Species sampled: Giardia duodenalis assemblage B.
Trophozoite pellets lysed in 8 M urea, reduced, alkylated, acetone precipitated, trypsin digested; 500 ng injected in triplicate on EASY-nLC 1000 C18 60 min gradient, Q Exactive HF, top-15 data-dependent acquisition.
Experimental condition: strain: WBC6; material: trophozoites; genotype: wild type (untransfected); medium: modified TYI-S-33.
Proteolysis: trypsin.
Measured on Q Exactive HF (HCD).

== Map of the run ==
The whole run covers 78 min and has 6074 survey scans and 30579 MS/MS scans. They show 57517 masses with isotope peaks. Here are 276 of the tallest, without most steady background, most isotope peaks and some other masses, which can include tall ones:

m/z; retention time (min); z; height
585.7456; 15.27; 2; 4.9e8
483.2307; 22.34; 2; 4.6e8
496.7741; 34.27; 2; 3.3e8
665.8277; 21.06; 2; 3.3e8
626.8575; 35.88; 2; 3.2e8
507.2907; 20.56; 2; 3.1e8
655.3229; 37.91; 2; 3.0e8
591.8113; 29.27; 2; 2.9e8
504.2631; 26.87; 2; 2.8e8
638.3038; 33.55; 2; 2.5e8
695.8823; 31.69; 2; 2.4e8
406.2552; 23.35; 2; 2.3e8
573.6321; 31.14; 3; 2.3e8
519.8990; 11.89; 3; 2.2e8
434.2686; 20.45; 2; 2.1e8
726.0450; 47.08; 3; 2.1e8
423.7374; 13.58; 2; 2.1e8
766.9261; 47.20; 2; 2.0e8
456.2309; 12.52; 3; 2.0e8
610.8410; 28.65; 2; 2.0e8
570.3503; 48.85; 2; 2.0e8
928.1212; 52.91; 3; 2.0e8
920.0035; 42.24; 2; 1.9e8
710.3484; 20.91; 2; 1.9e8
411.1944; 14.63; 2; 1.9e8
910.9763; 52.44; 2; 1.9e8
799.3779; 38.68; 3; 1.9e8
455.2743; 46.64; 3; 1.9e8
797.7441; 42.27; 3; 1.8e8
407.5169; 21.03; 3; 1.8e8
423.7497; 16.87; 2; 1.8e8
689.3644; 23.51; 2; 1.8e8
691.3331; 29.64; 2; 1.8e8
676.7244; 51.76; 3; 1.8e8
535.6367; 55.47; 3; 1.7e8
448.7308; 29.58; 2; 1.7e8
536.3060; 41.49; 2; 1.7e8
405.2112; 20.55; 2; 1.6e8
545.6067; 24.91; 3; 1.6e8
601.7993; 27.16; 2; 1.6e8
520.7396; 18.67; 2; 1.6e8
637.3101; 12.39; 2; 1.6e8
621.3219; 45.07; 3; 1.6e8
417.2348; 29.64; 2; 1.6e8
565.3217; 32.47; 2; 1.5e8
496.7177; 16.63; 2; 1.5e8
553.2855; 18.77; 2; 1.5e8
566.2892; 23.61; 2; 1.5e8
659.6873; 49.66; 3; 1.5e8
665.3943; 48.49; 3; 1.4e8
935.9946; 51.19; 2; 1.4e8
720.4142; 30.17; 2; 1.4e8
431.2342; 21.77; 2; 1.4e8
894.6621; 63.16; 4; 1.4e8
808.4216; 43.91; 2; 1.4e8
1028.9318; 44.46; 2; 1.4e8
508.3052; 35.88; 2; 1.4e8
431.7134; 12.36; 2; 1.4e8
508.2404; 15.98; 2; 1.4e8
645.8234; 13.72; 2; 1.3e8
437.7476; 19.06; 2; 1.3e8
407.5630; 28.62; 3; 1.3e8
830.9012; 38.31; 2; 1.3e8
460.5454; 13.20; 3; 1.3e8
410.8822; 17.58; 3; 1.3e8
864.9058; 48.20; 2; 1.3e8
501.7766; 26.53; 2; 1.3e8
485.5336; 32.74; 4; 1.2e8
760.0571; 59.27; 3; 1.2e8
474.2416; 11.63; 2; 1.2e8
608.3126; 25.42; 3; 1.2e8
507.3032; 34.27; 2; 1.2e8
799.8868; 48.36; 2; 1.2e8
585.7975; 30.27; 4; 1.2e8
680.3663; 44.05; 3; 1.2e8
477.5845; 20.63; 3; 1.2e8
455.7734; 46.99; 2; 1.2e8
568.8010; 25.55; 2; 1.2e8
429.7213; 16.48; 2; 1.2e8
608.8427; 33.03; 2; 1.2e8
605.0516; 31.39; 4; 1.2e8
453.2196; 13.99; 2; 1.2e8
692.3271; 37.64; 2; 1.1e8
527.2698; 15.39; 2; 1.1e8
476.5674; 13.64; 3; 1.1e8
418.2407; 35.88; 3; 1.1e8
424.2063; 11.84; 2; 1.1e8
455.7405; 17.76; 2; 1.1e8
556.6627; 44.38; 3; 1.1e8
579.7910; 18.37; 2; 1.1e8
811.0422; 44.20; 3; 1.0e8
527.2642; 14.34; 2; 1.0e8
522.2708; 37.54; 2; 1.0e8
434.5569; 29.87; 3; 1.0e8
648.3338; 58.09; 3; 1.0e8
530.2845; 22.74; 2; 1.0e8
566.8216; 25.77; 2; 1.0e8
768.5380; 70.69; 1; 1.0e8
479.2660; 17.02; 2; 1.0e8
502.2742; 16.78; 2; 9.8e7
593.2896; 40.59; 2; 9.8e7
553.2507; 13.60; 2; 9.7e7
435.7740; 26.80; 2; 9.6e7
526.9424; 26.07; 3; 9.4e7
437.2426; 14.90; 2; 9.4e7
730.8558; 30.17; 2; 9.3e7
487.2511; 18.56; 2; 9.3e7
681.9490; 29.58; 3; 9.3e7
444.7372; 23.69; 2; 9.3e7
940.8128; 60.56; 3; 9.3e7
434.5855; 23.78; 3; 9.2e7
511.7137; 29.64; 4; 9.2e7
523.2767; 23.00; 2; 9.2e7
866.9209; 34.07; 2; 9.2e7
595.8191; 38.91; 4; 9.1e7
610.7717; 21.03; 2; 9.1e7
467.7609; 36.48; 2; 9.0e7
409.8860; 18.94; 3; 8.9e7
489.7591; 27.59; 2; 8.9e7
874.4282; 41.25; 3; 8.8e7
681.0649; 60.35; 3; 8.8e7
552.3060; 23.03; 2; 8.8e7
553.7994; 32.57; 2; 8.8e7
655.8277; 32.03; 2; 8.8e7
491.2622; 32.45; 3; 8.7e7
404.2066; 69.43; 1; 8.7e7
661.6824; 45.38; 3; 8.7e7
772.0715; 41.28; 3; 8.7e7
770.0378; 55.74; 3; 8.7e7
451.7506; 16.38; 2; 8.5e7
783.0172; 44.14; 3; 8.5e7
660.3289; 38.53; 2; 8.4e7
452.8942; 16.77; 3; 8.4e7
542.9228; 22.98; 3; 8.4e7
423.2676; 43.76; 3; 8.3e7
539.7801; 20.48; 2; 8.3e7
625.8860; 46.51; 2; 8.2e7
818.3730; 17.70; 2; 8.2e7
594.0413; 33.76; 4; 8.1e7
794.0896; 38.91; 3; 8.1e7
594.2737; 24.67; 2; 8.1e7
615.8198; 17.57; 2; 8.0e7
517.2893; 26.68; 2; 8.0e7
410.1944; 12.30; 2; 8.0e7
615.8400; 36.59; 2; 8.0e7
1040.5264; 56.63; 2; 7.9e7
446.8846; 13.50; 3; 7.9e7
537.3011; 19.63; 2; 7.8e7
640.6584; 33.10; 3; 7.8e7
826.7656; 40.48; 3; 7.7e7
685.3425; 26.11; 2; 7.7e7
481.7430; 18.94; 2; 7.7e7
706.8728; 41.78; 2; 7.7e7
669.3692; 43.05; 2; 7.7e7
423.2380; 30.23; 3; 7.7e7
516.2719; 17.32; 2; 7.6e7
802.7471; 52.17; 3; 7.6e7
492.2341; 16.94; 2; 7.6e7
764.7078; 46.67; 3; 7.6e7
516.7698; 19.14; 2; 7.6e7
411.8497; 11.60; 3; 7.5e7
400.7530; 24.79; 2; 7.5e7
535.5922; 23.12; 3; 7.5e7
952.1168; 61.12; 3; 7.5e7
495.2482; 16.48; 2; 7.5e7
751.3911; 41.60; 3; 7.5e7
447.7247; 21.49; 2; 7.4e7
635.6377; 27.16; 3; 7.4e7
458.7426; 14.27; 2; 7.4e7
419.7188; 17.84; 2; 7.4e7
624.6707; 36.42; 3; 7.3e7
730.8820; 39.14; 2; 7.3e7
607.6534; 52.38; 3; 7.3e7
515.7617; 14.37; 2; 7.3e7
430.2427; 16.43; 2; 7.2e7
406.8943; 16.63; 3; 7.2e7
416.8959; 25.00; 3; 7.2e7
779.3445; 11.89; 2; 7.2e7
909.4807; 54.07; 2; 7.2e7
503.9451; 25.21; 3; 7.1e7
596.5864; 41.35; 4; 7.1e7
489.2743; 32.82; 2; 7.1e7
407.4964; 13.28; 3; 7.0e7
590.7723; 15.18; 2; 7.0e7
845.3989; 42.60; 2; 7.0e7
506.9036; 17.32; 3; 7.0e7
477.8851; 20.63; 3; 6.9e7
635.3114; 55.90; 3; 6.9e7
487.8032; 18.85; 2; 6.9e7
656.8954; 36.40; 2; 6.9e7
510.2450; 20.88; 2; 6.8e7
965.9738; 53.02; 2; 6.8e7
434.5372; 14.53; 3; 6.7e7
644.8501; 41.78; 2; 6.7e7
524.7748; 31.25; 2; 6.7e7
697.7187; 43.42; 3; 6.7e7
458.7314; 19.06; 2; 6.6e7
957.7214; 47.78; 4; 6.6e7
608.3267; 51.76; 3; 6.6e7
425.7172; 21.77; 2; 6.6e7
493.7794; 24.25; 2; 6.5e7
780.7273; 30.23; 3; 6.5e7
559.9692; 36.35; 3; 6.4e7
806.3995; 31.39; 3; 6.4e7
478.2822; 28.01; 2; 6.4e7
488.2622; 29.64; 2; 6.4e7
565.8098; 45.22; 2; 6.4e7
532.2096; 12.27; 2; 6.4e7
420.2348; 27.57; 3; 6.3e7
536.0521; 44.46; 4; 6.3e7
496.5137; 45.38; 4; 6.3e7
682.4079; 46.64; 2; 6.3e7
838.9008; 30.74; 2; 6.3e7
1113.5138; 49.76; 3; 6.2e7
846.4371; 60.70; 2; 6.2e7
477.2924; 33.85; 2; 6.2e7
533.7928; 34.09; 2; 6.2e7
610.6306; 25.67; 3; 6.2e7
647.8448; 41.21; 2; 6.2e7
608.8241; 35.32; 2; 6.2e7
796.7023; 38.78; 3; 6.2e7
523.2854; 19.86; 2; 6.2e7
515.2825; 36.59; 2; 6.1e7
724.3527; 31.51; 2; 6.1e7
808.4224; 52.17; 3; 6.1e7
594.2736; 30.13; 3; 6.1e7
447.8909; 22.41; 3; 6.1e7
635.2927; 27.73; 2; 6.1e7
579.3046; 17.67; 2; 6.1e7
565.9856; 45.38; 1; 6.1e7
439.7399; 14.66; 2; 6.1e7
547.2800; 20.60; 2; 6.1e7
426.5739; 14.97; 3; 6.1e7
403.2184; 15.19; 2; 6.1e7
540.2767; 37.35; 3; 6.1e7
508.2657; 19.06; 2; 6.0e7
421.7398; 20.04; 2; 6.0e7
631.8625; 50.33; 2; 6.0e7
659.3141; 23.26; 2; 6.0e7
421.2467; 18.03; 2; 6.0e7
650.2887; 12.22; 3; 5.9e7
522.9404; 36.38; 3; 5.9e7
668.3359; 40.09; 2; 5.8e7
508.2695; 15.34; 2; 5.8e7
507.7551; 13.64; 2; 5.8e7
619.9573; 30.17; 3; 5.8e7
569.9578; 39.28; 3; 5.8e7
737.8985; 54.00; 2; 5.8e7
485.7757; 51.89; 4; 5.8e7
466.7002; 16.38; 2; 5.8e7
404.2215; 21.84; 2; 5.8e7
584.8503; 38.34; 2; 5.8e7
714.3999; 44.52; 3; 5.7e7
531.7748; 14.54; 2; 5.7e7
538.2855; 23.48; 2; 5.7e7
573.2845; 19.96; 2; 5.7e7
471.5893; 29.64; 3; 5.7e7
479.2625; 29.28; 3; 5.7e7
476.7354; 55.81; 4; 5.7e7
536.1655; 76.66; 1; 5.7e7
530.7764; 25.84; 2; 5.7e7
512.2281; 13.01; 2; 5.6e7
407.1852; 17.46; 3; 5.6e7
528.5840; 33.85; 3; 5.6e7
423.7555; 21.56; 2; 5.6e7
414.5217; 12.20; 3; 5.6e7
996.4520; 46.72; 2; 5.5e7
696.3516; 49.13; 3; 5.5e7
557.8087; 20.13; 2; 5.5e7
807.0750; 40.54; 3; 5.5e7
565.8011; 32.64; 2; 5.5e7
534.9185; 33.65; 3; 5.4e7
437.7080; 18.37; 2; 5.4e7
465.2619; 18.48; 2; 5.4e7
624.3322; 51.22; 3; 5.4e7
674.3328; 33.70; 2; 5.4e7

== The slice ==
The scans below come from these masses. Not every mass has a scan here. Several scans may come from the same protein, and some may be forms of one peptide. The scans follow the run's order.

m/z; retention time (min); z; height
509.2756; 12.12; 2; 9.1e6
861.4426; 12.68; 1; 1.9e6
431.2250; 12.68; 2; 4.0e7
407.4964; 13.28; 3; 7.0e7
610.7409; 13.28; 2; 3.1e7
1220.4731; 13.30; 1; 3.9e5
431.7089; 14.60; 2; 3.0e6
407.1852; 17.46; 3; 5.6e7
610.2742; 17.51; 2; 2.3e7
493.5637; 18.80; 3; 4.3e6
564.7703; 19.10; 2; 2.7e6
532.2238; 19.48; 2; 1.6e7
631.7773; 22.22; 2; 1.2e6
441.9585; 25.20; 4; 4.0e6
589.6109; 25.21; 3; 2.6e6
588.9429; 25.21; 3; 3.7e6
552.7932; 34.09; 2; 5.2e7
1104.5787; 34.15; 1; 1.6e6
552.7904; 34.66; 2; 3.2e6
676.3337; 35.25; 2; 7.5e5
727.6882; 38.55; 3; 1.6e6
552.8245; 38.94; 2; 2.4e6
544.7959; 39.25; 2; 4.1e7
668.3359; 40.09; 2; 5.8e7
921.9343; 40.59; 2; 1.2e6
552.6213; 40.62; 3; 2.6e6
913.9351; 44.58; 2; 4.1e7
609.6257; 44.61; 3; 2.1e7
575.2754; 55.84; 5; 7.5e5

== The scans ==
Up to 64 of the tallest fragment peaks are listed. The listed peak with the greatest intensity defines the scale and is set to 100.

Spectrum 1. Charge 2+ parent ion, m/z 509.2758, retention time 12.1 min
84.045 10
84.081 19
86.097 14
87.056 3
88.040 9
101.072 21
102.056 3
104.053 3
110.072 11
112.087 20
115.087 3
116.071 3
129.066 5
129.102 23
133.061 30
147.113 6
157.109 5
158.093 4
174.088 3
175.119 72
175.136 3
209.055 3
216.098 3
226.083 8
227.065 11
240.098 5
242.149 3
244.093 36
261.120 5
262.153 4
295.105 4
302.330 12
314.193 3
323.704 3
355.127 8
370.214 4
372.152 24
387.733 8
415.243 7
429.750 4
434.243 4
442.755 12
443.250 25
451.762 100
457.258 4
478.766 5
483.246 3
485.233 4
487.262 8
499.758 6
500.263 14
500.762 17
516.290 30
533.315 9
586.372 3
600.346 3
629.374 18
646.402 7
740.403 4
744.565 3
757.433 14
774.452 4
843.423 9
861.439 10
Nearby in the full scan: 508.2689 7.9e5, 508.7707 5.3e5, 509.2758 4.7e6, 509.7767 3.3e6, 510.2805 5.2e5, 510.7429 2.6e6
Leading candidate: DQQITTRR (0.99)
Ion assignments: 84.05 (immonium Q-NH3), 86.10 (immonium L/I), 88.04 (a1), 101.07 (immonium Q), 112.09 (immonium R-NH3), 157.11 (y1-H2O), 158.09 (y1-NH3), 175.12 (y1), 216.10 (a2), 226.08 (b2-H2O), 227.07 (b2-NH3), 242.15 (internal QI), 244.09 (b2), 314.19 (y2-NH3), 323.70 (y5²⁺), 355.13 (b3-NH3), 372.15 (b3), 387.73 (y6²⁺), 415.24 (y3-NH3), 442.76 (y7-H2O²⁺), 443.25 (y7-NH3²⁺), 451.76 (y7²⁺), 485.23 (b4), 500.76 (parent-NH3²⁺), 516.29 (y4-NH3), 533.32 (y4), 629.37 (y5-NH3), 646.40 (y5), 757.43 (y6-NH3), 774.45 (y6)

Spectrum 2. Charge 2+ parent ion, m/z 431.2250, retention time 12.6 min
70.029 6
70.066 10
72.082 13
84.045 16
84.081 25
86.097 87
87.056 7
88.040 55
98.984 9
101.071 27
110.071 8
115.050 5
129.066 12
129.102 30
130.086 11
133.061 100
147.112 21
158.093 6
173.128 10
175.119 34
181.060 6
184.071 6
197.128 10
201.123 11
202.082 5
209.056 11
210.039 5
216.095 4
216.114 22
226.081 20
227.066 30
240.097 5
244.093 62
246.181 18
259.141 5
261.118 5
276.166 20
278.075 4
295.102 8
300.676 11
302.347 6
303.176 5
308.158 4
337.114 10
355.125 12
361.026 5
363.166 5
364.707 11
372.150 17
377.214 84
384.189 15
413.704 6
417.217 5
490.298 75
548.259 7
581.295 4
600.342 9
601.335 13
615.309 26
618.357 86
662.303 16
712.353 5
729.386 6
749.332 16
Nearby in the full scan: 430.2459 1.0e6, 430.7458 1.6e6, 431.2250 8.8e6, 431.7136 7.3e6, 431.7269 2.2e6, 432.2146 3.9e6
Relative to scan 1, the neutral mass is about 156.10 Da lighter. Recurring here: scan 1's b2, b3 and y1. Moved by the same mass: that scan's y4 to 377.21 (y3 here), y5 to 490.30 (y4 here), y6 to 618.36 (y5 here).
Leading candidate: DQQITTR (0.99)
Ion assignments: 84.05 (immonium Q-NH3), 86.10 (immonium L/I), 88.04 (a1), 101.07 (immonium Q), 158.09 (y1-NH3), 175.12 (y1), 216.10 (a2), 226.08 (b2-H2O), 227.07 (b2-NH3), 244.09 (b2), 259.14 (y2-NH3), 276.17 (y2), 300.68 (y5-H2O²⁺), 355.13 (b3-NH3), 364.71 (y6-H2O²⁺), 372.15 (b3), 377.21 (y3), 490.30 (y4), 600.34 (y5-H2O), 601.34 (y5-NH3), 618.36 (y5), 729.39 (y6-NH3)
Another precursor seems to contribute: LSNMNQR/2 at m/z 431.71, with 201.12 (b2), 303.18 (y2), 417.22 (y3), 548.26 (y4), 662.30 (y5), 749.33 (y6)

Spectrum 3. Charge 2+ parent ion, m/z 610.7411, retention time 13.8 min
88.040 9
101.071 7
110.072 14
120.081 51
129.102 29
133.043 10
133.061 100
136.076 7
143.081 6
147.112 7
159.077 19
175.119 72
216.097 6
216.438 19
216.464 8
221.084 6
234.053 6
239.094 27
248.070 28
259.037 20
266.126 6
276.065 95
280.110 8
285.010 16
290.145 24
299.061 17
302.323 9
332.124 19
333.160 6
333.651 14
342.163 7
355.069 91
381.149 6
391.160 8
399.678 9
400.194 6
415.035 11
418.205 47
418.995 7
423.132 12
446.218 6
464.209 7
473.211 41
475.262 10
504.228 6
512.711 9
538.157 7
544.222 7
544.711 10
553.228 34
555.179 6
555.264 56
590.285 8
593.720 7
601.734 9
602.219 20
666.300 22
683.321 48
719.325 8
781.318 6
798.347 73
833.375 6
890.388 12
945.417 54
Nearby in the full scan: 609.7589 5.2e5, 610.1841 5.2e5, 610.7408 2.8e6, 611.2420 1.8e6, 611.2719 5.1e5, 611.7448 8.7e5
Leading candidate: DC(cam)FDQHQDR (0.99)
Ion assignments: 88.04 (a1), 101.07 (immonium Q), 110.07 (immonium H), 120.08 (immonium F), 133.04 (immonium C(cam)), 175.12 (y1), 248.07 (a2), 266.13 (internal QH), 276.07 (b2), 290.15 (y2), 333.16 (y5-H2O²⁺), 333.65 (y5-NH3²⁺), 342.16 (y5²⁺), 381.15 (internal DQH), 391.16 (internal FDQ), 399.68 (y6²⁺), 400.19 (y3-H2O), 418.21 (y3), 423.13 (b3), 464.21 (y7-H2O²⁺), 473.21 (y7²⁺), 538.16 (b4), 544.22 (y8-H2O²⁺), 544.71 (y8-NH3²⁺), 553.23 (y8²⁺), 555.26 (y4), 601.73 (parent-H2O²⁺), 666.30 (y5-NH3), 683.32 (y5), 781.32 (y6-NH3), 798.35 (y6), 945.42 (y7)

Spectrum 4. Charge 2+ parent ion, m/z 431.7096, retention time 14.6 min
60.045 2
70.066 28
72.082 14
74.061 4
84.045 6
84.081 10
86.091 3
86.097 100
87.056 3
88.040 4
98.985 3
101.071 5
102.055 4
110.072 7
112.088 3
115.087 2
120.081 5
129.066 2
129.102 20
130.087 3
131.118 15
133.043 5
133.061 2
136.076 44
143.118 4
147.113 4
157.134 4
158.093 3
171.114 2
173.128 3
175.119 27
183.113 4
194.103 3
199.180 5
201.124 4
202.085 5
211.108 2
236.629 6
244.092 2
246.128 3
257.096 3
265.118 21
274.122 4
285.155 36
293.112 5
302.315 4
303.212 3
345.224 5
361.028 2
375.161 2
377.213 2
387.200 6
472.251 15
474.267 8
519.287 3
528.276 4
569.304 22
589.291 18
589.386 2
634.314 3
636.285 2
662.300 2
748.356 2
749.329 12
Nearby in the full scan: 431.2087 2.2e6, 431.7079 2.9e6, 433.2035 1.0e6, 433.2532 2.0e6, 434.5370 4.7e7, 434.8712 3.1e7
Leading candidate: LC(cam)DEAVR (0.99)
Ion assignments: 72.08 (immonium V), 84.05 (immonium E-H2O), 86.10 (immonium L/I), 88.04 (immonium D), 102.06 (immonium E), 112.09 (immonium R-NH3), 133.04 (immonium C(cam)), 158.09 (y1-NH3), 175.12 (y1), 246.13 (a2), 274.12 (b2), 345.22 (y3), 375.16 (y6²⁺), 474.27 (y4), 589.29 (y5), 749.33 (y6)

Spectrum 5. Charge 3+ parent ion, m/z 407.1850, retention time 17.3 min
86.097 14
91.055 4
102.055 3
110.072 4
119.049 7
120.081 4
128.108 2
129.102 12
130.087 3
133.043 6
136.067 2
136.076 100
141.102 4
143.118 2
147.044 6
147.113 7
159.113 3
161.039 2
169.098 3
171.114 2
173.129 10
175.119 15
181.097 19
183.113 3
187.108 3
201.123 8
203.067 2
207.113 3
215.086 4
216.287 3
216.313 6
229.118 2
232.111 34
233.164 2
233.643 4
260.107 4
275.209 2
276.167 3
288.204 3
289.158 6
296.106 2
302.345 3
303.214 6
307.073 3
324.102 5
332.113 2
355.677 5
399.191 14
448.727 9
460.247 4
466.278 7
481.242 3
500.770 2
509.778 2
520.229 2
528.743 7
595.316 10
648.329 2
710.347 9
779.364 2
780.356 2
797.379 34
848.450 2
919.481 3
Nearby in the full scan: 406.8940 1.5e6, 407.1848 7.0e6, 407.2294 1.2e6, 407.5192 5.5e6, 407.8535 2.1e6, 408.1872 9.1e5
Leading candidate: YC(cam)VSDEYKR (0.99)
Ion assignments: 102.06 (immonium E), 133.04 (immonium C(cam)), 136.08 (immonium Y), 159.11 (internal VS-CO), 169.10 (internal VS-H2O), 175.12 (y1), 187.11 (internal VS), 203.07 (internal SD), 232.11 (internal C(cam)V-CO), 233.64 (y3²⁺), 260.11 (internal C(cam)V), 289.16 (y4-H2O²⁺), 296.11 (a2), 303.21 (y2), 324.10 (b2), 355.68 (y5²⁺), 399.19 (y6²⁺), 448.73 (y7²⁺), 466.28 (y3), 520.23 (y8-NH3²⁺), 528.74 (y8²⁺), 595.32 (y4), 710.35 (y5), 779.36 (y6-H2O), 780.36 (y6-NH3), 797.38 (y6)

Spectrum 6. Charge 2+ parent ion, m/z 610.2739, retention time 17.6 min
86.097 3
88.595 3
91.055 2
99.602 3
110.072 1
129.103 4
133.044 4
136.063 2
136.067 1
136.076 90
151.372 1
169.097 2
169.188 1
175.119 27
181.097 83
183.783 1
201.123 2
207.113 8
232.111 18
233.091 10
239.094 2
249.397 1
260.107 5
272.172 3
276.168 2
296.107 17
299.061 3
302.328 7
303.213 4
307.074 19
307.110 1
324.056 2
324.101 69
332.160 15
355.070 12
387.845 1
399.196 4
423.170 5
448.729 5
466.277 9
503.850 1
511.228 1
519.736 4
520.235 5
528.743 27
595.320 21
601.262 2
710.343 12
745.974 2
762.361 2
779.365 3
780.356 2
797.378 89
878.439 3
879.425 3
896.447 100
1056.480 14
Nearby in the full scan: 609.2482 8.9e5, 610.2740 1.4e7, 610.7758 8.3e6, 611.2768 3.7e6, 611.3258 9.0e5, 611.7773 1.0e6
The same neutral mass as scan 5, in a different charge state and at about the same time. Recurring here: that scan's y2, y3, y4, y5, y6, y6²⁺, y7²⁺ and y8²⁺.
Leading candidate: YC(cam)VSDEYKR (0.99)
Ion assignments: 133.04 (immonium C(cam)), 136.08 (immonium Y), 175.12 (y1), 232.11 (internal C(cam)V-CO), 260.11 (internal C(cam)V), 296.11 (a2), 303.21 (y2), 324.10 (b2), 399.20 (y6²⁺), 423.17 (b3), 448.73 (y7²⁺), 466.28 (y3), 519.74 (y8-H2O²⁺), 520.24 (y8-NH3²⁺), 528.74 (y8²⁺), 595.32 (y4), 710.34 (y5), 779.37 (y6-H2O), 780.36 (y6-NH3), 797.38 (y6), 878.44 (y7-H2O), 879.43 (y7-NH3), 896.45 (y7), 1056.48 (y8)

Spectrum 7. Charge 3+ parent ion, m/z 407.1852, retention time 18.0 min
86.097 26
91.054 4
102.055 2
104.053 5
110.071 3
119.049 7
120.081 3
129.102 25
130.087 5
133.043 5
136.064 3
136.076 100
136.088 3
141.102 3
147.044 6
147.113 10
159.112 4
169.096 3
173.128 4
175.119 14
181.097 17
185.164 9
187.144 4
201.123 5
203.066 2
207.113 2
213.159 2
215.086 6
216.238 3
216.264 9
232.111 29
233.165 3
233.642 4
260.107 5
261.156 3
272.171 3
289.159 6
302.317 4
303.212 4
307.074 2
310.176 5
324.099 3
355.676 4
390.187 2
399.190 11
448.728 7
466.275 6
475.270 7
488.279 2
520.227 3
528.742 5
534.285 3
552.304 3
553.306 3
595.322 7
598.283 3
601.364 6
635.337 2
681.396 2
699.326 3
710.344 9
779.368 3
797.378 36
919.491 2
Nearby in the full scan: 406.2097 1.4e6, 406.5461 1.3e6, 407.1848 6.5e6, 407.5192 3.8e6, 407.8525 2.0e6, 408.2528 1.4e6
Same neutral mass as scan 6, in a different charge state and at about the same time. Recurring here: that scan's y2, y3, y4, y5, y6, y6²⁺, y7²⁺ and y8²⁺.
Leading candidate: YC(cam)VSDEYKR (0.99)
Ion assignments: 102.06 (immonium E), 133.04 (immonium C(cam)), 136.08 (immonium Y), 175.12 (y1), 203.07 (internal SD), 232.11 (internal C(cam)V-CO), 233.64 (y3²⁺), 260.11 (internal C(cam)V), 289.16 (y4-H2O²⁺), 303.21 (y2), 324.10 (b2), 355.68 (y5²⁺), 390.19 (y6-H2O²⁺), 399.19 (y6²⁺), 448.73 (y7²⁺), 466.28 (y3), 520.23 (y8-NH3²⁺), 528.74 (y8²⁺), 595.32 (y4), 710.34 (y5), 779.37 (y6-H2O), 797.38 (y6)

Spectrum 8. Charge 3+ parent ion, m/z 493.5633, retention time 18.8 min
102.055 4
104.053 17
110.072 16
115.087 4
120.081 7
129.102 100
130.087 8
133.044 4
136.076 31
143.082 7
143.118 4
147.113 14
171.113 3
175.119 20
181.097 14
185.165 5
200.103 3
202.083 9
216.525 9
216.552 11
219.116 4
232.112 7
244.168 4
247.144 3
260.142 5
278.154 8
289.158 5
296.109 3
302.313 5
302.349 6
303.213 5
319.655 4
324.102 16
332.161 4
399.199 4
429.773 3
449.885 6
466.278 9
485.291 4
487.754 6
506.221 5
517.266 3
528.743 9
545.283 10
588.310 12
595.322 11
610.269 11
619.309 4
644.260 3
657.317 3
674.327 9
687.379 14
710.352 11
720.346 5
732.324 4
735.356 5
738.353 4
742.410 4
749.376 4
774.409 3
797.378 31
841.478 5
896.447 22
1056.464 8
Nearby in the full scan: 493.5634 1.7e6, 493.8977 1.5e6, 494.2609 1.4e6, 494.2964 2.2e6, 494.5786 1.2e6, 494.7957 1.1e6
Against scan 7, the neutral mass is about 259.13 Da heavier. The peaks in common include scan 7's y1, y2, y3, y4, y5, y6, y6²⁺ and y8²⁺.
Leading candidate: MKYC(cam)VSDEYKR (0.99)
Ion assignments: 102.06 (immonium E), 104.05 (immonium M), 133.04 (immonium C(cam)), 136.08 (immonium Y), 175.12 (y1), 260.14 (b2), 289.16 (y4-H2O²⁺), 303.21 (y2), 399.20 (y6²⁺), 449.89 (y10³⁺), 466.28 (y3), 528.74 (y8²⁺), 595.32 (y4), 610.27 (y9²⁺), 644.26 (b10-NH3²⁺), 674.33 (y10²⁺), 710.35 (y5), 797.38 (y6), 896.45 (y7), 1056.46 (y8)

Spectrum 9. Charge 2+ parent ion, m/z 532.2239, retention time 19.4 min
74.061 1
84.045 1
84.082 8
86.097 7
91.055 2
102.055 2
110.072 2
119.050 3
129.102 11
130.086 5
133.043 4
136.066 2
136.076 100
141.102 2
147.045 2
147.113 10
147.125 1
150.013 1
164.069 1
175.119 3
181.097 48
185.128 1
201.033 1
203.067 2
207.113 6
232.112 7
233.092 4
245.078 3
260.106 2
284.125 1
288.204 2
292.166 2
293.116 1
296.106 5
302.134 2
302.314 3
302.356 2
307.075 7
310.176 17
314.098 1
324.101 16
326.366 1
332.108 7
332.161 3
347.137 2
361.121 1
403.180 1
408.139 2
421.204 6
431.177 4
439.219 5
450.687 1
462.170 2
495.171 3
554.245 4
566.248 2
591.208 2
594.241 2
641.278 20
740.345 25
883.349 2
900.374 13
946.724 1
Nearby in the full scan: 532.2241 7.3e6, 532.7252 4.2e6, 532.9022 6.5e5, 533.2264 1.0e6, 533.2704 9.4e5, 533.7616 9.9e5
Compared with scan 5, this peptide measures about 156.10 Da lighter. Recurring here: that scan's b2. Moved by the same mass: scan 5's y2 to 147.11 (y1 here), y3 to 310.18 (y2 here), y4 to 439.22 (y3 here), y5 to 554.25 (y4 here), y6 to 641.28 (y5 here).
Leading candidate: YC(cam)VSDEYK (0.99)
Ion assignments: 84.05 (immonium E-H2O), 84.08 (immonium K-NH3), 102.06 (immonium E), 129.10 (y1-H2O), 130.09 (y1-NH3), 133.04 (immonium C(cam)), 136.08 (immonium Y), 147.11 (y1), 203.07 (internal SD), 232.11 (internal C(cam)V-CO), 245.08 (internal DE), 260.11 (internal C(cam)V), 284.13 (internal VSD-H2O), 292.17 (y2-H2O), 296.11 (a2), 302.13 (internal VSD), 310.18 (y2), 314.10 (internal SDE-H2O), 324.10 (b2), 332.11 (internal SDE), 347.14 (internal C(cam)VS), 408.14 (internal DEY), 421.20 (y3-H2O), 431.18 (internal VSDE), 439.22 (y3), 450.69 (y7²⁺), 495.17 (internal SDEY), 554.25 (y4), 641.28 (y5), 740.35 (y6), 883.35 (y7-NH3), 900.37 (y7)

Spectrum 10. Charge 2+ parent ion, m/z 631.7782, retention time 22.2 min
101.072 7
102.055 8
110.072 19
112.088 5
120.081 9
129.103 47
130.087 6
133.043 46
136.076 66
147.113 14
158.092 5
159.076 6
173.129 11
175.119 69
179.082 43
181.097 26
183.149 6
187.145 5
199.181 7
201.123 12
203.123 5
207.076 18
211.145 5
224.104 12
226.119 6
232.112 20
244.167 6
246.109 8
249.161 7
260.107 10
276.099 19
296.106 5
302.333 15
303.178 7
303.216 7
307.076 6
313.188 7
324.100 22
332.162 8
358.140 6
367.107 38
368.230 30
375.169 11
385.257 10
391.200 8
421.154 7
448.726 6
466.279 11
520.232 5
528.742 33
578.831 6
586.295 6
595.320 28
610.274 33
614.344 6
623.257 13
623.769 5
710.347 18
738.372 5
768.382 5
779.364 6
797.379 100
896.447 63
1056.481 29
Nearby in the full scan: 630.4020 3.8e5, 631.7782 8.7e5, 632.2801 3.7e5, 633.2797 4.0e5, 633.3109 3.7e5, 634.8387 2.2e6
Compared with scan 7, the neutral mass is about 43.01 Da heavier. The peaks in common include that scan's y1, y2, y3, y4, y5, y6, y7²⁺ and y8²⁺. Shifted by that mass: that scan's b2 to 367.11.
Leading candidate: (carb)-YC(cam)VSDEYKR (0.90)
Ion assignments: 102.06 (immonium E), 112.09 (immonium R-NH3), 133.04 (immonium C(cam)), 136.08 (immonium Y), 158.09 (y1-NH3), 175.12 (y1), 179.08 (a1), 207.08 (b1), 232.11 (internal C(cam)V-CO), 260.11 (internal C(cam)V), 303.22 (y2), 367.11 (b2), 448.73 (y7²⁺), 466.28 (y3), 520.23 (y8-NH3²⁺), 528.74 (y8²⁺), 595.32 (y4), 710.35 (y5), 779.36 (y6-H2O), 797.38 (y6), 896.45 (y7), 1056.48 (y8)

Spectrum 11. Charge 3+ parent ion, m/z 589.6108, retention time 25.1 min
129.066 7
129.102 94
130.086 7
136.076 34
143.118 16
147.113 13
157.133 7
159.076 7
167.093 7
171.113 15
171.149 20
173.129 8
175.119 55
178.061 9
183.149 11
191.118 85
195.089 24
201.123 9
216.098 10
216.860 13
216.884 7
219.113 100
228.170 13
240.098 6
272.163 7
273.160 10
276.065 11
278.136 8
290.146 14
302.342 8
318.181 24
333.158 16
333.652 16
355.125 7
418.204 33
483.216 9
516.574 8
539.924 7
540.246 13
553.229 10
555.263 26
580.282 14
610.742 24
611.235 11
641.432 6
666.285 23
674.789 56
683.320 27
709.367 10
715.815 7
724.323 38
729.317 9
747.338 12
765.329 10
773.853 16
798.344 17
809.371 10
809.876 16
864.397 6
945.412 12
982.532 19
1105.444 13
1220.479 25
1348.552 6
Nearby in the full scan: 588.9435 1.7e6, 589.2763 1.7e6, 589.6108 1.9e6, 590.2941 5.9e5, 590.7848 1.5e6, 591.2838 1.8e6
Leading candidate: FAVVKDC(cam)FDQHQDR as its M+2 isotope (0.99)
Ion assignments: 143.12 (internal AV-CO), 171.11 (internal AV), 175.12 (y1), 191.12 (a2), 219.11 (b2), 228.17 (internal VK), 276.07 (internal DC(cam)), 278.14 (y4²⁺), 290.15 (y2), 318.18 (b3), 333.16 (y5-H2O²⁺), 333.65 (y5-NH3²⁺), 418.20 (y3), 483.22 (y11³⁺), 553.23 (y8²⁺), 555.26 (y4), 610.74 (y9²⁺), 666.29 (y5-NH3), 674.79 (y10²⁺), 683.32 (y5), 715.82 (y11-NH3²⁺), 724.32 (y11²⁺), 773.85 (y12²⁺), 798.34 (y6), 809.37 (y13²⁺), 809.88 (y13²⁺ isotope), 945.41 (y7), 1105.44 (y8), 1220.48 (y9), 1348.55 (y10)

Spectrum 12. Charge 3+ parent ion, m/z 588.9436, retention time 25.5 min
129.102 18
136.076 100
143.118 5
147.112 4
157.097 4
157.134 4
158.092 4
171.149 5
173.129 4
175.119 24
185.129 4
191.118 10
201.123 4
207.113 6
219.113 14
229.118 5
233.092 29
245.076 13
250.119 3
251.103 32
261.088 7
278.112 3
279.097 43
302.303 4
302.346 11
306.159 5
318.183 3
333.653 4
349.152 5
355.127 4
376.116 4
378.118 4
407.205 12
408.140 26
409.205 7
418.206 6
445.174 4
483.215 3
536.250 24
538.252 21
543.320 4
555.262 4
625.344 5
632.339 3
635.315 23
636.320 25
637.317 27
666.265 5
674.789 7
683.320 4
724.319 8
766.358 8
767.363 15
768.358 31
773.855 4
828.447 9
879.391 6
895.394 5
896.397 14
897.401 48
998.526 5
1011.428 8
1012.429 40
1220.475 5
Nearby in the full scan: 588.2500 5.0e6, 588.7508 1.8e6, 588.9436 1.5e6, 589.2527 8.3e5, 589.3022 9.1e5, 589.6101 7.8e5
Compared with scan 3, the neutral mass is about 544.34 Da heavier. Recurring here: that scan's y1, y3, y4 and y5.
Leading candidate: FAVVKDC(cam)FDQHQDR (0.90)
Ion assignments: 158.09 (y1-NH3), 175.12 (y1), 191.12 (a2), 219.11 (b2), 318.18 (b3), 333.65 (y5-NH3²⁺), 418.21 (y3), 483.22 (y11³⁺), 555.26 (y4), 674.79 (y10²⁺), 683.32 (y5), 724.32 (y11²⁺), 773.86 (y12²⁺), 1220.48 (y9)

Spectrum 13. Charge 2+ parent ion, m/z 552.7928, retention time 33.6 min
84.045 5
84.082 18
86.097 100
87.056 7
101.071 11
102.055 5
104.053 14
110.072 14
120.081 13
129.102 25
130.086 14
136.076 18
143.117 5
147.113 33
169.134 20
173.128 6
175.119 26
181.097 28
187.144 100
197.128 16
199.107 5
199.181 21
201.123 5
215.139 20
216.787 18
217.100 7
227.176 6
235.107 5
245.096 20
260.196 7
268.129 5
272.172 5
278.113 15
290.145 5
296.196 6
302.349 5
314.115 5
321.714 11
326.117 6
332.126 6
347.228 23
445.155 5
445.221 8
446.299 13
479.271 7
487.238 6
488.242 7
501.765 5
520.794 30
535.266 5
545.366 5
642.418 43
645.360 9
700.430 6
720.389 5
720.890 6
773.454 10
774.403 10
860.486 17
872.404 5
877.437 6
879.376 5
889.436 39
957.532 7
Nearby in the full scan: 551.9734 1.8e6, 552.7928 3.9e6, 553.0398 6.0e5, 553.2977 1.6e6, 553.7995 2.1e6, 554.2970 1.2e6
Leading candidate: M(ox)PSMPVVSLK (0.99)
Ion assignments: 84.08 (immonium K-NH3), 86.10 (immonium L/I), 104.05 (immonium M), 129.10 (y1-H2O), 130.09 (y1-NH3), 147.11 (y1), 181.10 (b2-CH4SO), 217.10 (a2), 245.10 (b2), 260.20 (y2), 268.13 (b3-CH4SO), 296.20 (internal PVV), 314.12 (b3-H2O), 321.71 (y6²⁺), 332.13 (b3), 347.23 (y3), 445.16 (b4-H2O), 446.30 (y4), 479.27 (y9²⁺), 520.79 (parent-CH4SO²⁺), 545.37 (y5), 642.42 (y6), 773.45 (y7), 860.49 (y8), 957.53 (y9)

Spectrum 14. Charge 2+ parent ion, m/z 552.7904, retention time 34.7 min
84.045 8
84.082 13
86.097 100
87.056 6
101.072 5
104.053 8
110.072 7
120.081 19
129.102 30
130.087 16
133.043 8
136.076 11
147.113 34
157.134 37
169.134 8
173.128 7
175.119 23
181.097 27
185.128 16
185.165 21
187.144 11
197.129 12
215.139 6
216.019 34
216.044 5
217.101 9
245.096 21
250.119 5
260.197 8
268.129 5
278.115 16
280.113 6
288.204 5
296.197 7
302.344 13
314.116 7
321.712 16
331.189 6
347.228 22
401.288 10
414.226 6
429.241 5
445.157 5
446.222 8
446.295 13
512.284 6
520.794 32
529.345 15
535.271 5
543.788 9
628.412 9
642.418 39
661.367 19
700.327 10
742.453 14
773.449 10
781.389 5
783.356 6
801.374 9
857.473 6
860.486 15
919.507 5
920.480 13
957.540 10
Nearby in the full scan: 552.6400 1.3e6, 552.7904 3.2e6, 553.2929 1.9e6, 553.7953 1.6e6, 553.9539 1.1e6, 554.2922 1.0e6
Same precursor as scan 13. The peaks in common include scan 13's y2, y3, y4, y6, y6²⁺, y7, y8 and y9.
Leading candidate: M(ox)PSMPVVSLK (0.90)
Ion assignments: 84.08 (immonium K-NH3), 86.10 (immonium L/I), 104.05 (immonium M), 129.10 (y1-H2O), 130.09 (y1-NH3), 147.11 (y1), 181.10 (b2-CH4SO), 217.10 (a2), 245.10 (b2), 260.20 (y2), 268.13 (b3-CH4SO), 296.20 (internal PVV), 314.12 (b3-H2O), 321.71 (y6²⁺), 347.23 (y3), 445.16 (b4-H2O), 446.30 (y4), 520.79 (parent-CH4SO²⁺), 543.79 (parent-H2O²⁺), 642.42 (y6), 773.45 (y7), 781.39 (b8-CH4SO), 860.49 (y8), 957.54 (y9)

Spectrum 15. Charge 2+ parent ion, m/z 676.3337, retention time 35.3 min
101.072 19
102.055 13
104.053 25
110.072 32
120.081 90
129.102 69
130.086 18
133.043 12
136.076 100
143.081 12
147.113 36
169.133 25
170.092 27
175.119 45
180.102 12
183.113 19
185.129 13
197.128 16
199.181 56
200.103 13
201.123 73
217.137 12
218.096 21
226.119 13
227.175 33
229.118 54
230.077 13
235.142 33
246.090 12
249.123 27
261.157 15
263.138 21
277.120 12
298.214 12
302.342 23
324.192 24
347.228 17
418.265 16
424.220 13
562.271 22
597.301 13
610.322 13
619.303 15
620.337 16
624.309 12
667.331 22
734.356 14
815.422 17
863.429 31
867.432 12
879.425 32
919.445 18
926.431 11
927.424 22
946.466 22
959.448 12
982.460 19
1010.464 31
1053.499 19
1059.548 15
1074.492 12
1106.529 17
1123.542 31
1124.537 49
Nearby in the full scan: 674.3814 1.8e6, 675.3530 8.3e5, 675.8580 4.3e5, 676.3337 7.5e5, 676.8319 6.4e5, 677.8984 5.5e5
Leading candidate: EVLM(ox)DQAMASLK (0.98)
Ion assignments: 101.07 (immonium Q), 102.06 (a1), 104.05 (immonium M), 129.10 (y1-H2O), 130.09 (y1-NH3), 147.11 (y1), 201.12 (a2), 229.12 (b2), 324.19 (b3-H2O), 347.23 (y3), 418.27 (y4), 562.27 (y10²⁺), 620.34 (y6), 667.33 (parent-H2O²⁺), 863.43 (y8), 946.47 (y9-CH4SO), 1010.46 (y9), 1059.55 (y10-CH4SO), 1106.53 (y10-NH3), 1123.54 (y10)

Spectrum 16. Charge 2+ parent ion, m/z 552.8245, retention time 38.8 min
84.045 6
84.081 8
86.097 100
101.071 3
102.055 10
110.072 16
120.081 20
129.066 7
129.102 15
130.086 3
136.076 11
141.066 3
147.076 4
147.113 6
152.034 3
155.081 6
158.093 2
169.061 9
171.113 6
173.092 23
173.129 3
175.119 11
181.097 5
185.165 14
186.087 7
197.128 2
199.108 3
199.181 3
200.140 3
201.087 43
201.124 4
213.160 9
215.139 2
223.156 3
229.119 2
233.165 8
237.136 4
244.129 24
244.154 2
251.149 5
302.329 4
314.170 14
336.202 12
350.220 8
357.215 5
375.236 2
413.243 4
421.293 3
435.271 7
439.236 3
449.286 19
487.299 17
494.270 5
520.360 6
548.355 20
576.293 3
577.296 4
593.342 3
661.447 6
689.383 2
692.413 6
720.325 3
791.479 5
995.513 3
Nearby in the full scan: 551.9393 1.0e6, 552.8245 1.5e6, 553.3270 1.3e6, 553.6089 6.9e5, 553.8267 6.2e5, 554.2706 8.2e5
Leading candidate: AEIVVVHLPQ (0.99)
Ion assignments: 84.05 (immonium E-H2O), 86.10 (immonium L/I), 101.07 (immonium Q), 102.06 (immonium E), 110.07 (immonium H), 129.07 (y1-H2O), 147.08 (y1), 173.09 (a2), 185.17 (internal IV-CO), 201.09 (b2), 213.16 (internal IV), 223.16 (internal HL-CO), 237.14 (internal VH), 244.13 (y2), 251.15 (internal HL), 314.17 (b3), 336.20 (internal VVH), 350.22 (internal VHL), 357.22 (y3), 413.24 (b4), 435.27 (internal VVVH), 449.29 (internal VVHL), 494.27 (y4), 593.34 (y5), 692.41 (y6), 791.48 (y7)

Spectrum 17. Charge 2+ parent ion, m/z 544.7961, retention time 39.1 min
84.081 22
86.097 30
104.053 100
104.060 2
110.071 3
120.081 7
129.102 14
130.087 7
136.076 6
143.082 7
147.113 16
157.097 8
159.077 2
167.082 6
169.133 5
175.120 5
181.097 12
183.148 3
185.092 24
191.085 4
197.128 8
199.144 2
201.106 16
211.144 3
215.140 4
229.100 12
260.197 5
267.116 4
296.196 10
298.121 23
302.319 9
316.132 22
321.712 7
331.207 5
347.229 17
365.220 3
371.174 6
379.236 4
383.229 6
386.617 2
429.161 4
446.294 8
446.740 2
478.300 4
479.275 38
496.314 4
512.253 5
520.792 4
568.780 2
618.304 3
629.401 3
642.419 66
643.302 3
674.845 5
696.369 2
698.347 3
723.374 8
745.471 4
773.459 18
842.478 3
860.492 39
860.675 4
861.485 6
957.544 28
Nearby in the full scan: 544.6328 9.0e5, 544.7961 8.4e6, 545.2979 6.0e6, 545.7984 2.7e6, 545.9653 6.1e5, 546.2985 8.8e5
Compared with scan 14, this peptide measures about 15.99 Da lighter. The peaks in common include that scan's y2, y3, y4, y6, y6²⁺, y7, y8 and y9. Moved by the same mass: scan 14's b2 to 229.10.
Leading candidate: MPSMPVVSLK (0.99)
Ion assignments: 84.08 (immonium K-NH3), 86.10 (immonium L/I), 104.05 (immonium M), 129.10 (y1-H2O), 130.09 (y1-NH3), 147.11 (y1), 157.10 (internal PS-CO), 167.08 (internal PS-H2O), 169.13 (internal PV-CO), 185.09 (internal PS), 197.13 (internal PV), 199.14 (internal VV), 201.11 (a2), 229.10 (b2), 260.20 (y2), 296.20 (internal PVV), 298.12 (b3-H2O), 316.13 (b3), 321.71 (y6²⁺), 347.23 (y3), 383.23 (internal PVVS), 429.16 (b4-H2O), 446.29 (y4), 479.28 (y9²⁺), 496.31 (internal PVVSL), 512.25 (internal PSMPV), 642.42 (y6), 773.46 (y7), 842.48 (y8-H2O), 860.49 (y8), 957.54 (y9)

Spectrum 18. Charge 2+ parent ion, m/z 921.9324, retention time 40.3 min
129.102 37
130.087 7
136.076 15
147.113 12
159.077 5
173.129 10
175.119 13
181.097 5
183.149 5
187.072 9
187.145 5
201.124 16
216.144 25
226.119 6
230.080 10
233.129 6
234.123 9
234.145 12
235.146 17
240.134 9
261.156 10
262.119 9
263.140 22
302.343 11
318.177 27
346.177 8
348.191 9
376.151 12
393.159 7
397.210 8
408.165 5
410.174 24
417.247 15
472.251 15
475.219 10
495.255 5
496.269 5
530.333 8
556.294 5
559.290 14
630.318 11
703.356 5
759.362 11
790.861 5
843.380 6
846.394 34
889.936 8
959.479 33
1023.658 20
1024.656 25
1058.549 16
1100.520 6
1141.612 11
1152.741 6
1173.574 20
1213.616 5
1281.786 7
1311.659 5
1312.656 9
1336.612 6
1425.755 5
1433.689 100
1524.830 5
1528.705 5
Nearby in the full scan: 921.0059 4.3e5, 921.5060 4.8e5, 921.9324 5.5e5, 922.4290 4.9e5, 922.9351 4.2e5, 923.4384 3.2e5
Leading candidate: VYM(ox)PYDVLSEASPAER (0.99)
Ion assignments: 136.08 (immonium Y), 159.08 (internal AS), 173.13 (internal LS-CO), 175.12 (y1), 201.12 (internal LS), 235.15 (a2), 263.14 (b2), 346.18 (b3-CH4SO), 376.15 (internal PYD), 410.17 (b3), 472.25 (y4), 475.22 (internal PYDV), 630.32 (y6), 759.36 (y7), 790.86 (y14²⁺), 846.39 (y8), 889.94 (parent-CH4SO²⁺), 959.48 (y9), 1058.55 (y10), 1173.57 (y11), 1433.69 (y13)
Another precursor seems to contribute: DASTGEEKPLAIVLVGNK/2 at m/z 921.01, with 147.11 (y1), 187.07 (b2), 261.16 (y2), 318.18 (y3), 417.25 (y4), 530.33 (y5), 1023.66 (y10)

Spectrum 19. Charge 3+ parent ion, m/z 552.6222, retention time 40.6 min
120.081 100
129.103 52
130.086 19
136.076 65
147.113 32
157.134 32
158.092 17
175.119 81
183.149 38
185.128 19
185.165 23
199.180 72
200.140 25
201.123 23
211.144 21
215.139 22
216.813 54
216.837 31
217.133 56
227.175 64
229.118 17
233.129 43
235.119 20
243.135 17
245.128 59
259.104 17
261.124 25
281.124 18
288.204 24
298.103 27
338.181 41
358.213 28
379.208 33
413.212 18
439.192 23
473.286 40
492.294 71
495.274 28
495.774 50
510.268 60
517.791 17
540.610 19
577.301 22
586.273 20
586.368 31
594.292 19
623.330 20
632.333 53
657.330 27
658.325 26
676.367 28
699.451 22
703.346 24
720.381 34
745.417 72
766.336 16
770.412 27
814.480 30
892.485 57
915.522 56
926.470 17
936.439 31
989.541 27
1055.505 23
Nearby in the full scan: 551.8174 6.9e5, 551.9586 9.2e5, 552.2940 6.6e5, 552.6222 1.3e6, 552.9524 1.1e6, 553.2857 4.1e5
Leading candidate: QDAAAFHTDLLNIAR (0.90)
Ion assignments: 120.08 (immonium F), 158.09 (y1-NH3), 175.12 (y1), 298.10 (b3-NH3), 439.19 (b5-H2O), 473.29 (y4), 517.79 (y9-H2O²⁺), 586.37 (y5), 699.45 (y6), 814.48 (y7), 915.52 (y8)
Another precursor seems to contribute: VEDLHEVNPMLGFR/3 at m/z 552.61, with 229.12 (b2), 379.21 (y3), 492.29 (y4), 594.29 (b5), 623.33 (y5), 936.44 (b8)

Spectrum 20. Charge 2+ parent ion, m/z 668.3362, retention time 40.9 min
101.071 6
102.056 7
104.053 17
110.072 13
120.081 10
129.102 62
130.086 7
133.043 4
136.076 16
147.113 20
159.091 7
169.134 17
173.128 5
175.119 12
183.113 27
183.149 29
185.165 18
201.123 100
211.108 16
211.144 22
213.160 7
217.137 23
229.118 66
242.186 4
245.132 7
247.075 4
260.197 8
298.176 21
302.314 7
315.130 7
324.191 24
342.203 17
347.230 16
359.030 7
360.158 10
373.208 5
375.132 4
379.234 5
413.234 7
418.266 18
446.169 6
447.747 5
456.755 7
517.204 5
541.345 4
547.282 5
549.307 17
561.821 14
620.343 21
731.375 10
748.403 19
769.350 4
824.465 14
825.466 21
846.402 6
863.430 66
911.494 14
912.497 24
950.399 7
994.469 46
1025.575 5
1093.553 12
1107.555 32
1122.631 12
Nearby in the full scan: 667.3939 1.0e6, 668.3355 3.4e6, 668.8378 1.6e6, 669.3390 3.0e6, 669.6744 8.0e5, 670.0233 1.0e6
Against scan 15, this peptide measures about 16.00 Da lighter. Recurring here: that scan's b2, y1, y3, y4, y6 and y8. Moved by the same mass: that scan's y9 to 994.47, y10 to 1107.56.
Leading candidate: EVLMDQAMASLK (0.99)
Ion assignments: 101.07 (immonium Q), 102.06 (a1), 104.05 (immonium M), 129.10 (y1-H2O), 130.09 (y1-NH3), 147.11 (y1), 185.17 (internal VL-CO), 201.12 (a2), 211.11 (b2-H2O), 213.16 (internal VL), 217.14 (internal LM-CO), 229.12 (b2), 242.19 (y2-H2O), 245.13 (internal LM), 247.08 (internal MD), 260.20 (y2), 315.13 (internal DQA), 324.19 (b3-H2O), 342.20 (b3), 347.23 (y3), 360.16 (internal LMD), 375.13 (internal MDQ), 418.27 (y4), 446.17 (internal MDQA), 549.31 (y5), 620.34 (y6), 731.38 (y7-NH3), 748.40 (y7), 769.35 (b7-H2O), 846.40 (y8-NH3), 863.43 (y8), 994.47 (y9), 1107.56 (y10)

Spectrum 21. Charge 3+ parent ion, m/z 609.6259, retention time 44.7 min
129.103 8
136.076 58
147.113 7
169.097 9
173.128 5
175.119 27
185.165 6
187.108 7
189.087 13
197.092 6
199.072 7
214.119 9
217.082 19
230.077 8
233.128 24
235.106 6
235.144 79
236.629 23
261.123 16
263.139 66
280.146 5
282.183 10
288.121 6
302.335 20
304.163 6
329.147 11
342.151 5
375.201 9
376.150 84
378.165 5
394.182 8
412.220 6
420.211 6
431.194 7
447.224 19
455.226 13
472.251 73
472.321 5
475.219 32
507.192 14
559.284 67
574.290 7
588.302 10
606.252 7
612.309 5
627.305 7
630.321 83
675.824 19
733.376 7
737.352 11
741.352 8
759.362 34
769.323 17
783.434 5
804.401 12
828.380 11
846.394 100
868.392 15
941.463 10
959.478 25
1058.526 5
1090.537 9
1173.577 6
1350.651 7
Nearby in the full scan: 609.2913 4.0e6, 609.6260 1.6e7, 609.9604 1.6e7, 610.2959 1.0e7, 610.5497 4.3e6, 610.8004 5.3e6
Relative to scan 18, this peptide measures about 15.99 Da lighter. The peaks in common include that scan's b2, y1, y4, y6, y7, y8, y9 and y11. Moved by the same mass: scan 18's b3 to 394.18.
Leading candidate: VYMPYDVLSEASPAER (0.99)
Ion assignments: 136.08 (immonium Y), 169.10 (internal PA), 175.12 (y1), 189.09 (internal SE-CO), 199.07 (internal SE-H2O), 217.08 (internal SE), 233.13 (internal PY-CO), 235.14 (a2), 236.63 (y4²⁺), 261.12 (internal PY), 263.14 (b2), 280.15 (y5²⁺), 288.12 (internal SEA), 304.16 (y2), 375.20 (y3), 376.15 (internal PYD), 378.17 (internal YDV), 394.18 (b3), 455.23 (y4-NH3), 472.25 (y4), 475.22 (internal PYDV), 507.19 (internal MPYD), 559.28 (y5), 588.30 (internal PYDVL), 612.31 (y6-H2O), 630.32 (y6), 741.35 (y7-H2O), 759.36 (y7), 769.32 (b6), 828.38 (y8-H2O), 846.39 (y8), 868.39 (b7), 941.46 (y9-H2O), 959.48 (y9), 1173.58 (y11)

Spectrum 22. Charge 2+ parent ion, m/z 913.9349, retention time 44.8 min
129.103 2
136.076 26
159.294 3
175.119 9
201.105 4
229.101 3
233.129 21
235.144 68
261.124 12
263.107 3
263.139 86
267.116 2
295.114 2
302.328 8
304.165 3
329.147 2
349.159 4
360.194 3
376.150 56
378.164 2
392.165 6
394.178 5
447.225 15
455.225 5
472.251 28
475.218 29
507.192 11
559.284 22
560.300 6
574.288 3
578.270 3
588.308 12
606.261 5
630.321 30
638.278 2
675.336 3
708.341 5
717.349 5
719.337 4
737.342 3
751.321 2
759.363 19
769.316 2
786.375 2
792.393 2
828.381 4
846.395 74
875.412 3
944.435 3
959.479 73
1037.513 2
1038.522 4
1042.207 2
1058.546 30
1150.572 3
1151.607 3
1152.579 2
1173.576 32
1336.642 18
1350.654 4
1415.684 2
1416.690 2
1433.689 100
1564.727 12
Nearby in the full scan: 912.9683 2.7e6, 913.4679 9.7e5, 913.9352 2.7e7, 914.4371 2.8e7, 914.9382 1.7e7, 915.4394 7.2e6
Same neutral mass as scan 21, in a different charge state and at about the same time. Shared peaks include that scan's y2, y4, y5, y6, y7, y8, y9 and y11.
Leading candidate: VYMPYDVLSEASPAER (0.99)
Ion assignments: 136.08 (immonium Y), 175.12 (y1), 201.11 (internal MP-CO), 229.10 (internal MP), 233.13 (internal PY-CO), 235.14 (a2), 261.12 (internal PY), 263.14 (b2), 267.12 (internal YM-CO), 295.11 (internal YM), 304.17 (y2), 376.15 (internal PYD), 378.16 (internal YDV), 392.17 (internal YMP), 394.18 (b3), 455.23 (y4-NH3), 472.25 (y4), 475.22 (internal PYDV), 507.19 (internal MPYD), 559.28 (y5), 630.32 (y6), 675.34 (internal PYDVLS), 708.34 (y13-H2O²⁺), 717.35 (y13²⁺), 759.36 (y7), 769.32 (b6), 828.38 (y8-H2O), 846.40 (y8), 959.48 (y9), 1058.55 (y10), 1173.58 (y11), 1336.64 (y12), 1415.68 (y13-H2O), 1416.69 (y13-H2O isotope), 1433.69 (y13), 1564.73 (y14)

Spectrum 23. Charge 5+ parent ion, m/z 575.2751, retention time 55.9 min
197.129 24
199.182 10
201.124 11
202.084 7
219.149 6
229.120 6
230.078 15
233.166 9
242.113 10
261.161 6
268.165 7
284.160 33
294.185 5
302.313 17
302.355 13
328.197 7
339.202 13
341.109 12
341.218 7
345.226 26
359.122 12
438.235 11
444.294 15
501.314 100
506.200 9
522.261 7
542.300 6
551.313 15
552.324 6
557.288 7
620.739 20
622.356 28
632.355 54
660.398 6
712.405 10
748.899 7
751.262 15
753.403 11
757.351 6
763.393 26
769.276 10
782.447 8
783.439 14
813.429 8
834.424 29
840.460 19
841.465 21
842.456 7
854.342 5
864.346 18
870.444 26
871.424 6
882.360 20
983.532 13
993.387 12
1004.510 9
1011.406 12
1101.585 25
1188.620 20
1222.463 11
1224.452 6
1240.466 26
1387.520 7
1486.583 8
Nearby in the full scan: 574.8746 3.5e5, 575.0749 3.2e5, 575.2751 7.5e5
Leading candidate: EGGPHC(cam)MLEGGDFIP(ox)ASPGLAMMGVGLR (0.65) / EGGPHC(cam)MLEGGDFIPASP(ox)GLAMMGVGLR (0.25)
Too few site-determining ions to place the modification firmly.
Ion assignments (top candidate): 230.08 (internal GGD), 233.17 (internal FI-CO), 242.11 (internal SPG), 261.16 (internal FI), 268.17 (internal PGL), 328.20 (y3-NH3), 339.20 (internal PGLA), 345.23 (y3), 359.12 (internal EGGD), 444.29 (y4), 501.31 (y5), 506.20 (b9²⁺), 620.74 (b12²⁺), 632.36 (y6), 751.26 (b7-H2O), 763.39 (y7), 769.28 (b7), 834.42 (y8), 864.35 (b8-H2O), 882.36 (b8), 993.39 (b9-H2O), 1011.41 (b9), 1101.59 (y11), 1188.62 (y12), 1222.46 (b12-H2O), 1240.47 (b12), 1387.52 (b13)

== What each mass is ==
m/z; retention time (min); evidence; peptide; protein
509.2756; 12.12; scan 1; DQQITTRR; Arginine deiminase (A0A132P0G3)
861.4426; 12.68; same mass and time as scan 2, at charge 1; DQQITTR; Arginine deiminase (A0A132P0G3)
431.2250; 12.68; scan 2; DQQITTR; Arginine deiminase (A0A132P0G3)
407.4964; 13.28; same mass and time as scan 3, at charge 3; DC(cam)FDQHQDR; Arginine deiminase (A0A132P0G3)
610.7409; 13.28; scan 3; DC(cam)FDQHQDR; Arginine deiminase (A0A132P0G3)
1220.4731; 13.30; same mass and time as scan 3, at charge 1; DC(cam)FDQHQDR; Arginine deiminase (A0A132P0G3)
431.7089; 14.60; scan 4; LC(cam)DEAVR; -
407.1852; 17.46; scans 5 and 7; YC(cam)VSDEYKR; Arginine deiminase (A0A132P0G3)
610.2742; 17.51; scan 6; YC(cam)VSDEYKR; Arginine deiminase (A0A132P0G3)
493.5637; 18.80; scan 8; MKYC(cam)VSDEYKR; Arginine deiminase (A0A132P0G3)
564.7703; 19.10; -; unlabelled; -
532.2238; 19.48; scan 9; YC(cam)VSDEYK; Arginine deiminase (A0A132P0G3)
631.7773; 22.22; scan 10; (carb)-YC(cam)VSDEYKR; Arginine deiminase (A0A132P0G3)
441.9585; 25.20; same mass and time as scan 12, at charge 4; FAVVKDC(cam)FDQHQDR; Arginine deiminase (A0A132P0G3)
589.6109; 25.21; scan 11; FAVVKDC(cam)FDQHQDR as its M+2 isotope; Arginine deiminase (A0A132P0G3)
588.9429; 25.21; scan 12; FAVVKDC(cam)FDQHQDR; Arginine deiminase (A0A132P0G3)
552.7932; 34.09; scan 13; M(ox)PSMPVVSLK; Arginine deiminase (A0A132P0G3)
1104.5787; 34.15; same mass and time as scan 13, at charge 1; M(ox)PSMPVVSLK; Arginine deiminase (A0A132P0G3)
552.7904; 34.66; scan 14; M(ox)PSMPVVSLK; Arginine deiminase (A0A132P0G3)
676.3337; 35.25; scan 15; EVLM(ox)DQAMASLK; Arginine deiminase (A0A132P0G3)
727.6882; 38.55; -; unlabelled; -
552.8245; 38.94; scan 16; AEIVVVHLPQ; Arginine deiminase (A0A132P0G3)
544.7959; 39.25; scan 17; MPSMPVVSLK; Arginine deiminase (A0A132P0G3)
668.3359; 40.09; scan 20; EVLMDQAMASLK; Arginine deiminase (A0A132P0G3)
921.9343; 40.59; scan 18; VYM(ox)PYDVLSEASPAER; Arginine deiminase (A0A132P0G3)
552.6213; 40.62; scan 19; QDAAAFHTDLLNIAR; -
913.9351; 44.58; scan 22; VYMPYDVLSEASPAER; Arginine deiminase (A0A132P0G3)
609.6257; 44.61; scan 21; VYMPYDVLSEASPAER; Arginine deiminase (A0A132P0G3)
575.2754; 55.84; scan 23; EGGPHC(cam)MLEGGDFIP(ox)ASPGLAMMGVGLR (site uncertain); Arginine deiminase (A0A132P0G3)

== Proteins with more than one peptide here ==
- Scans 1, 2, 3, 5, 6, 7, 8, 9, 10, 11, 12, 13, 14, 15, 16, 17, 18, 20, 21, 22 and 23: 12 peptides of Arginine deiminase (QR46_0147, A0A132P0G3). These scans cover residues 23-32, 74-101, 115-125, 175-182, 218-245, 265-278 and 522-531 of its 580 residues.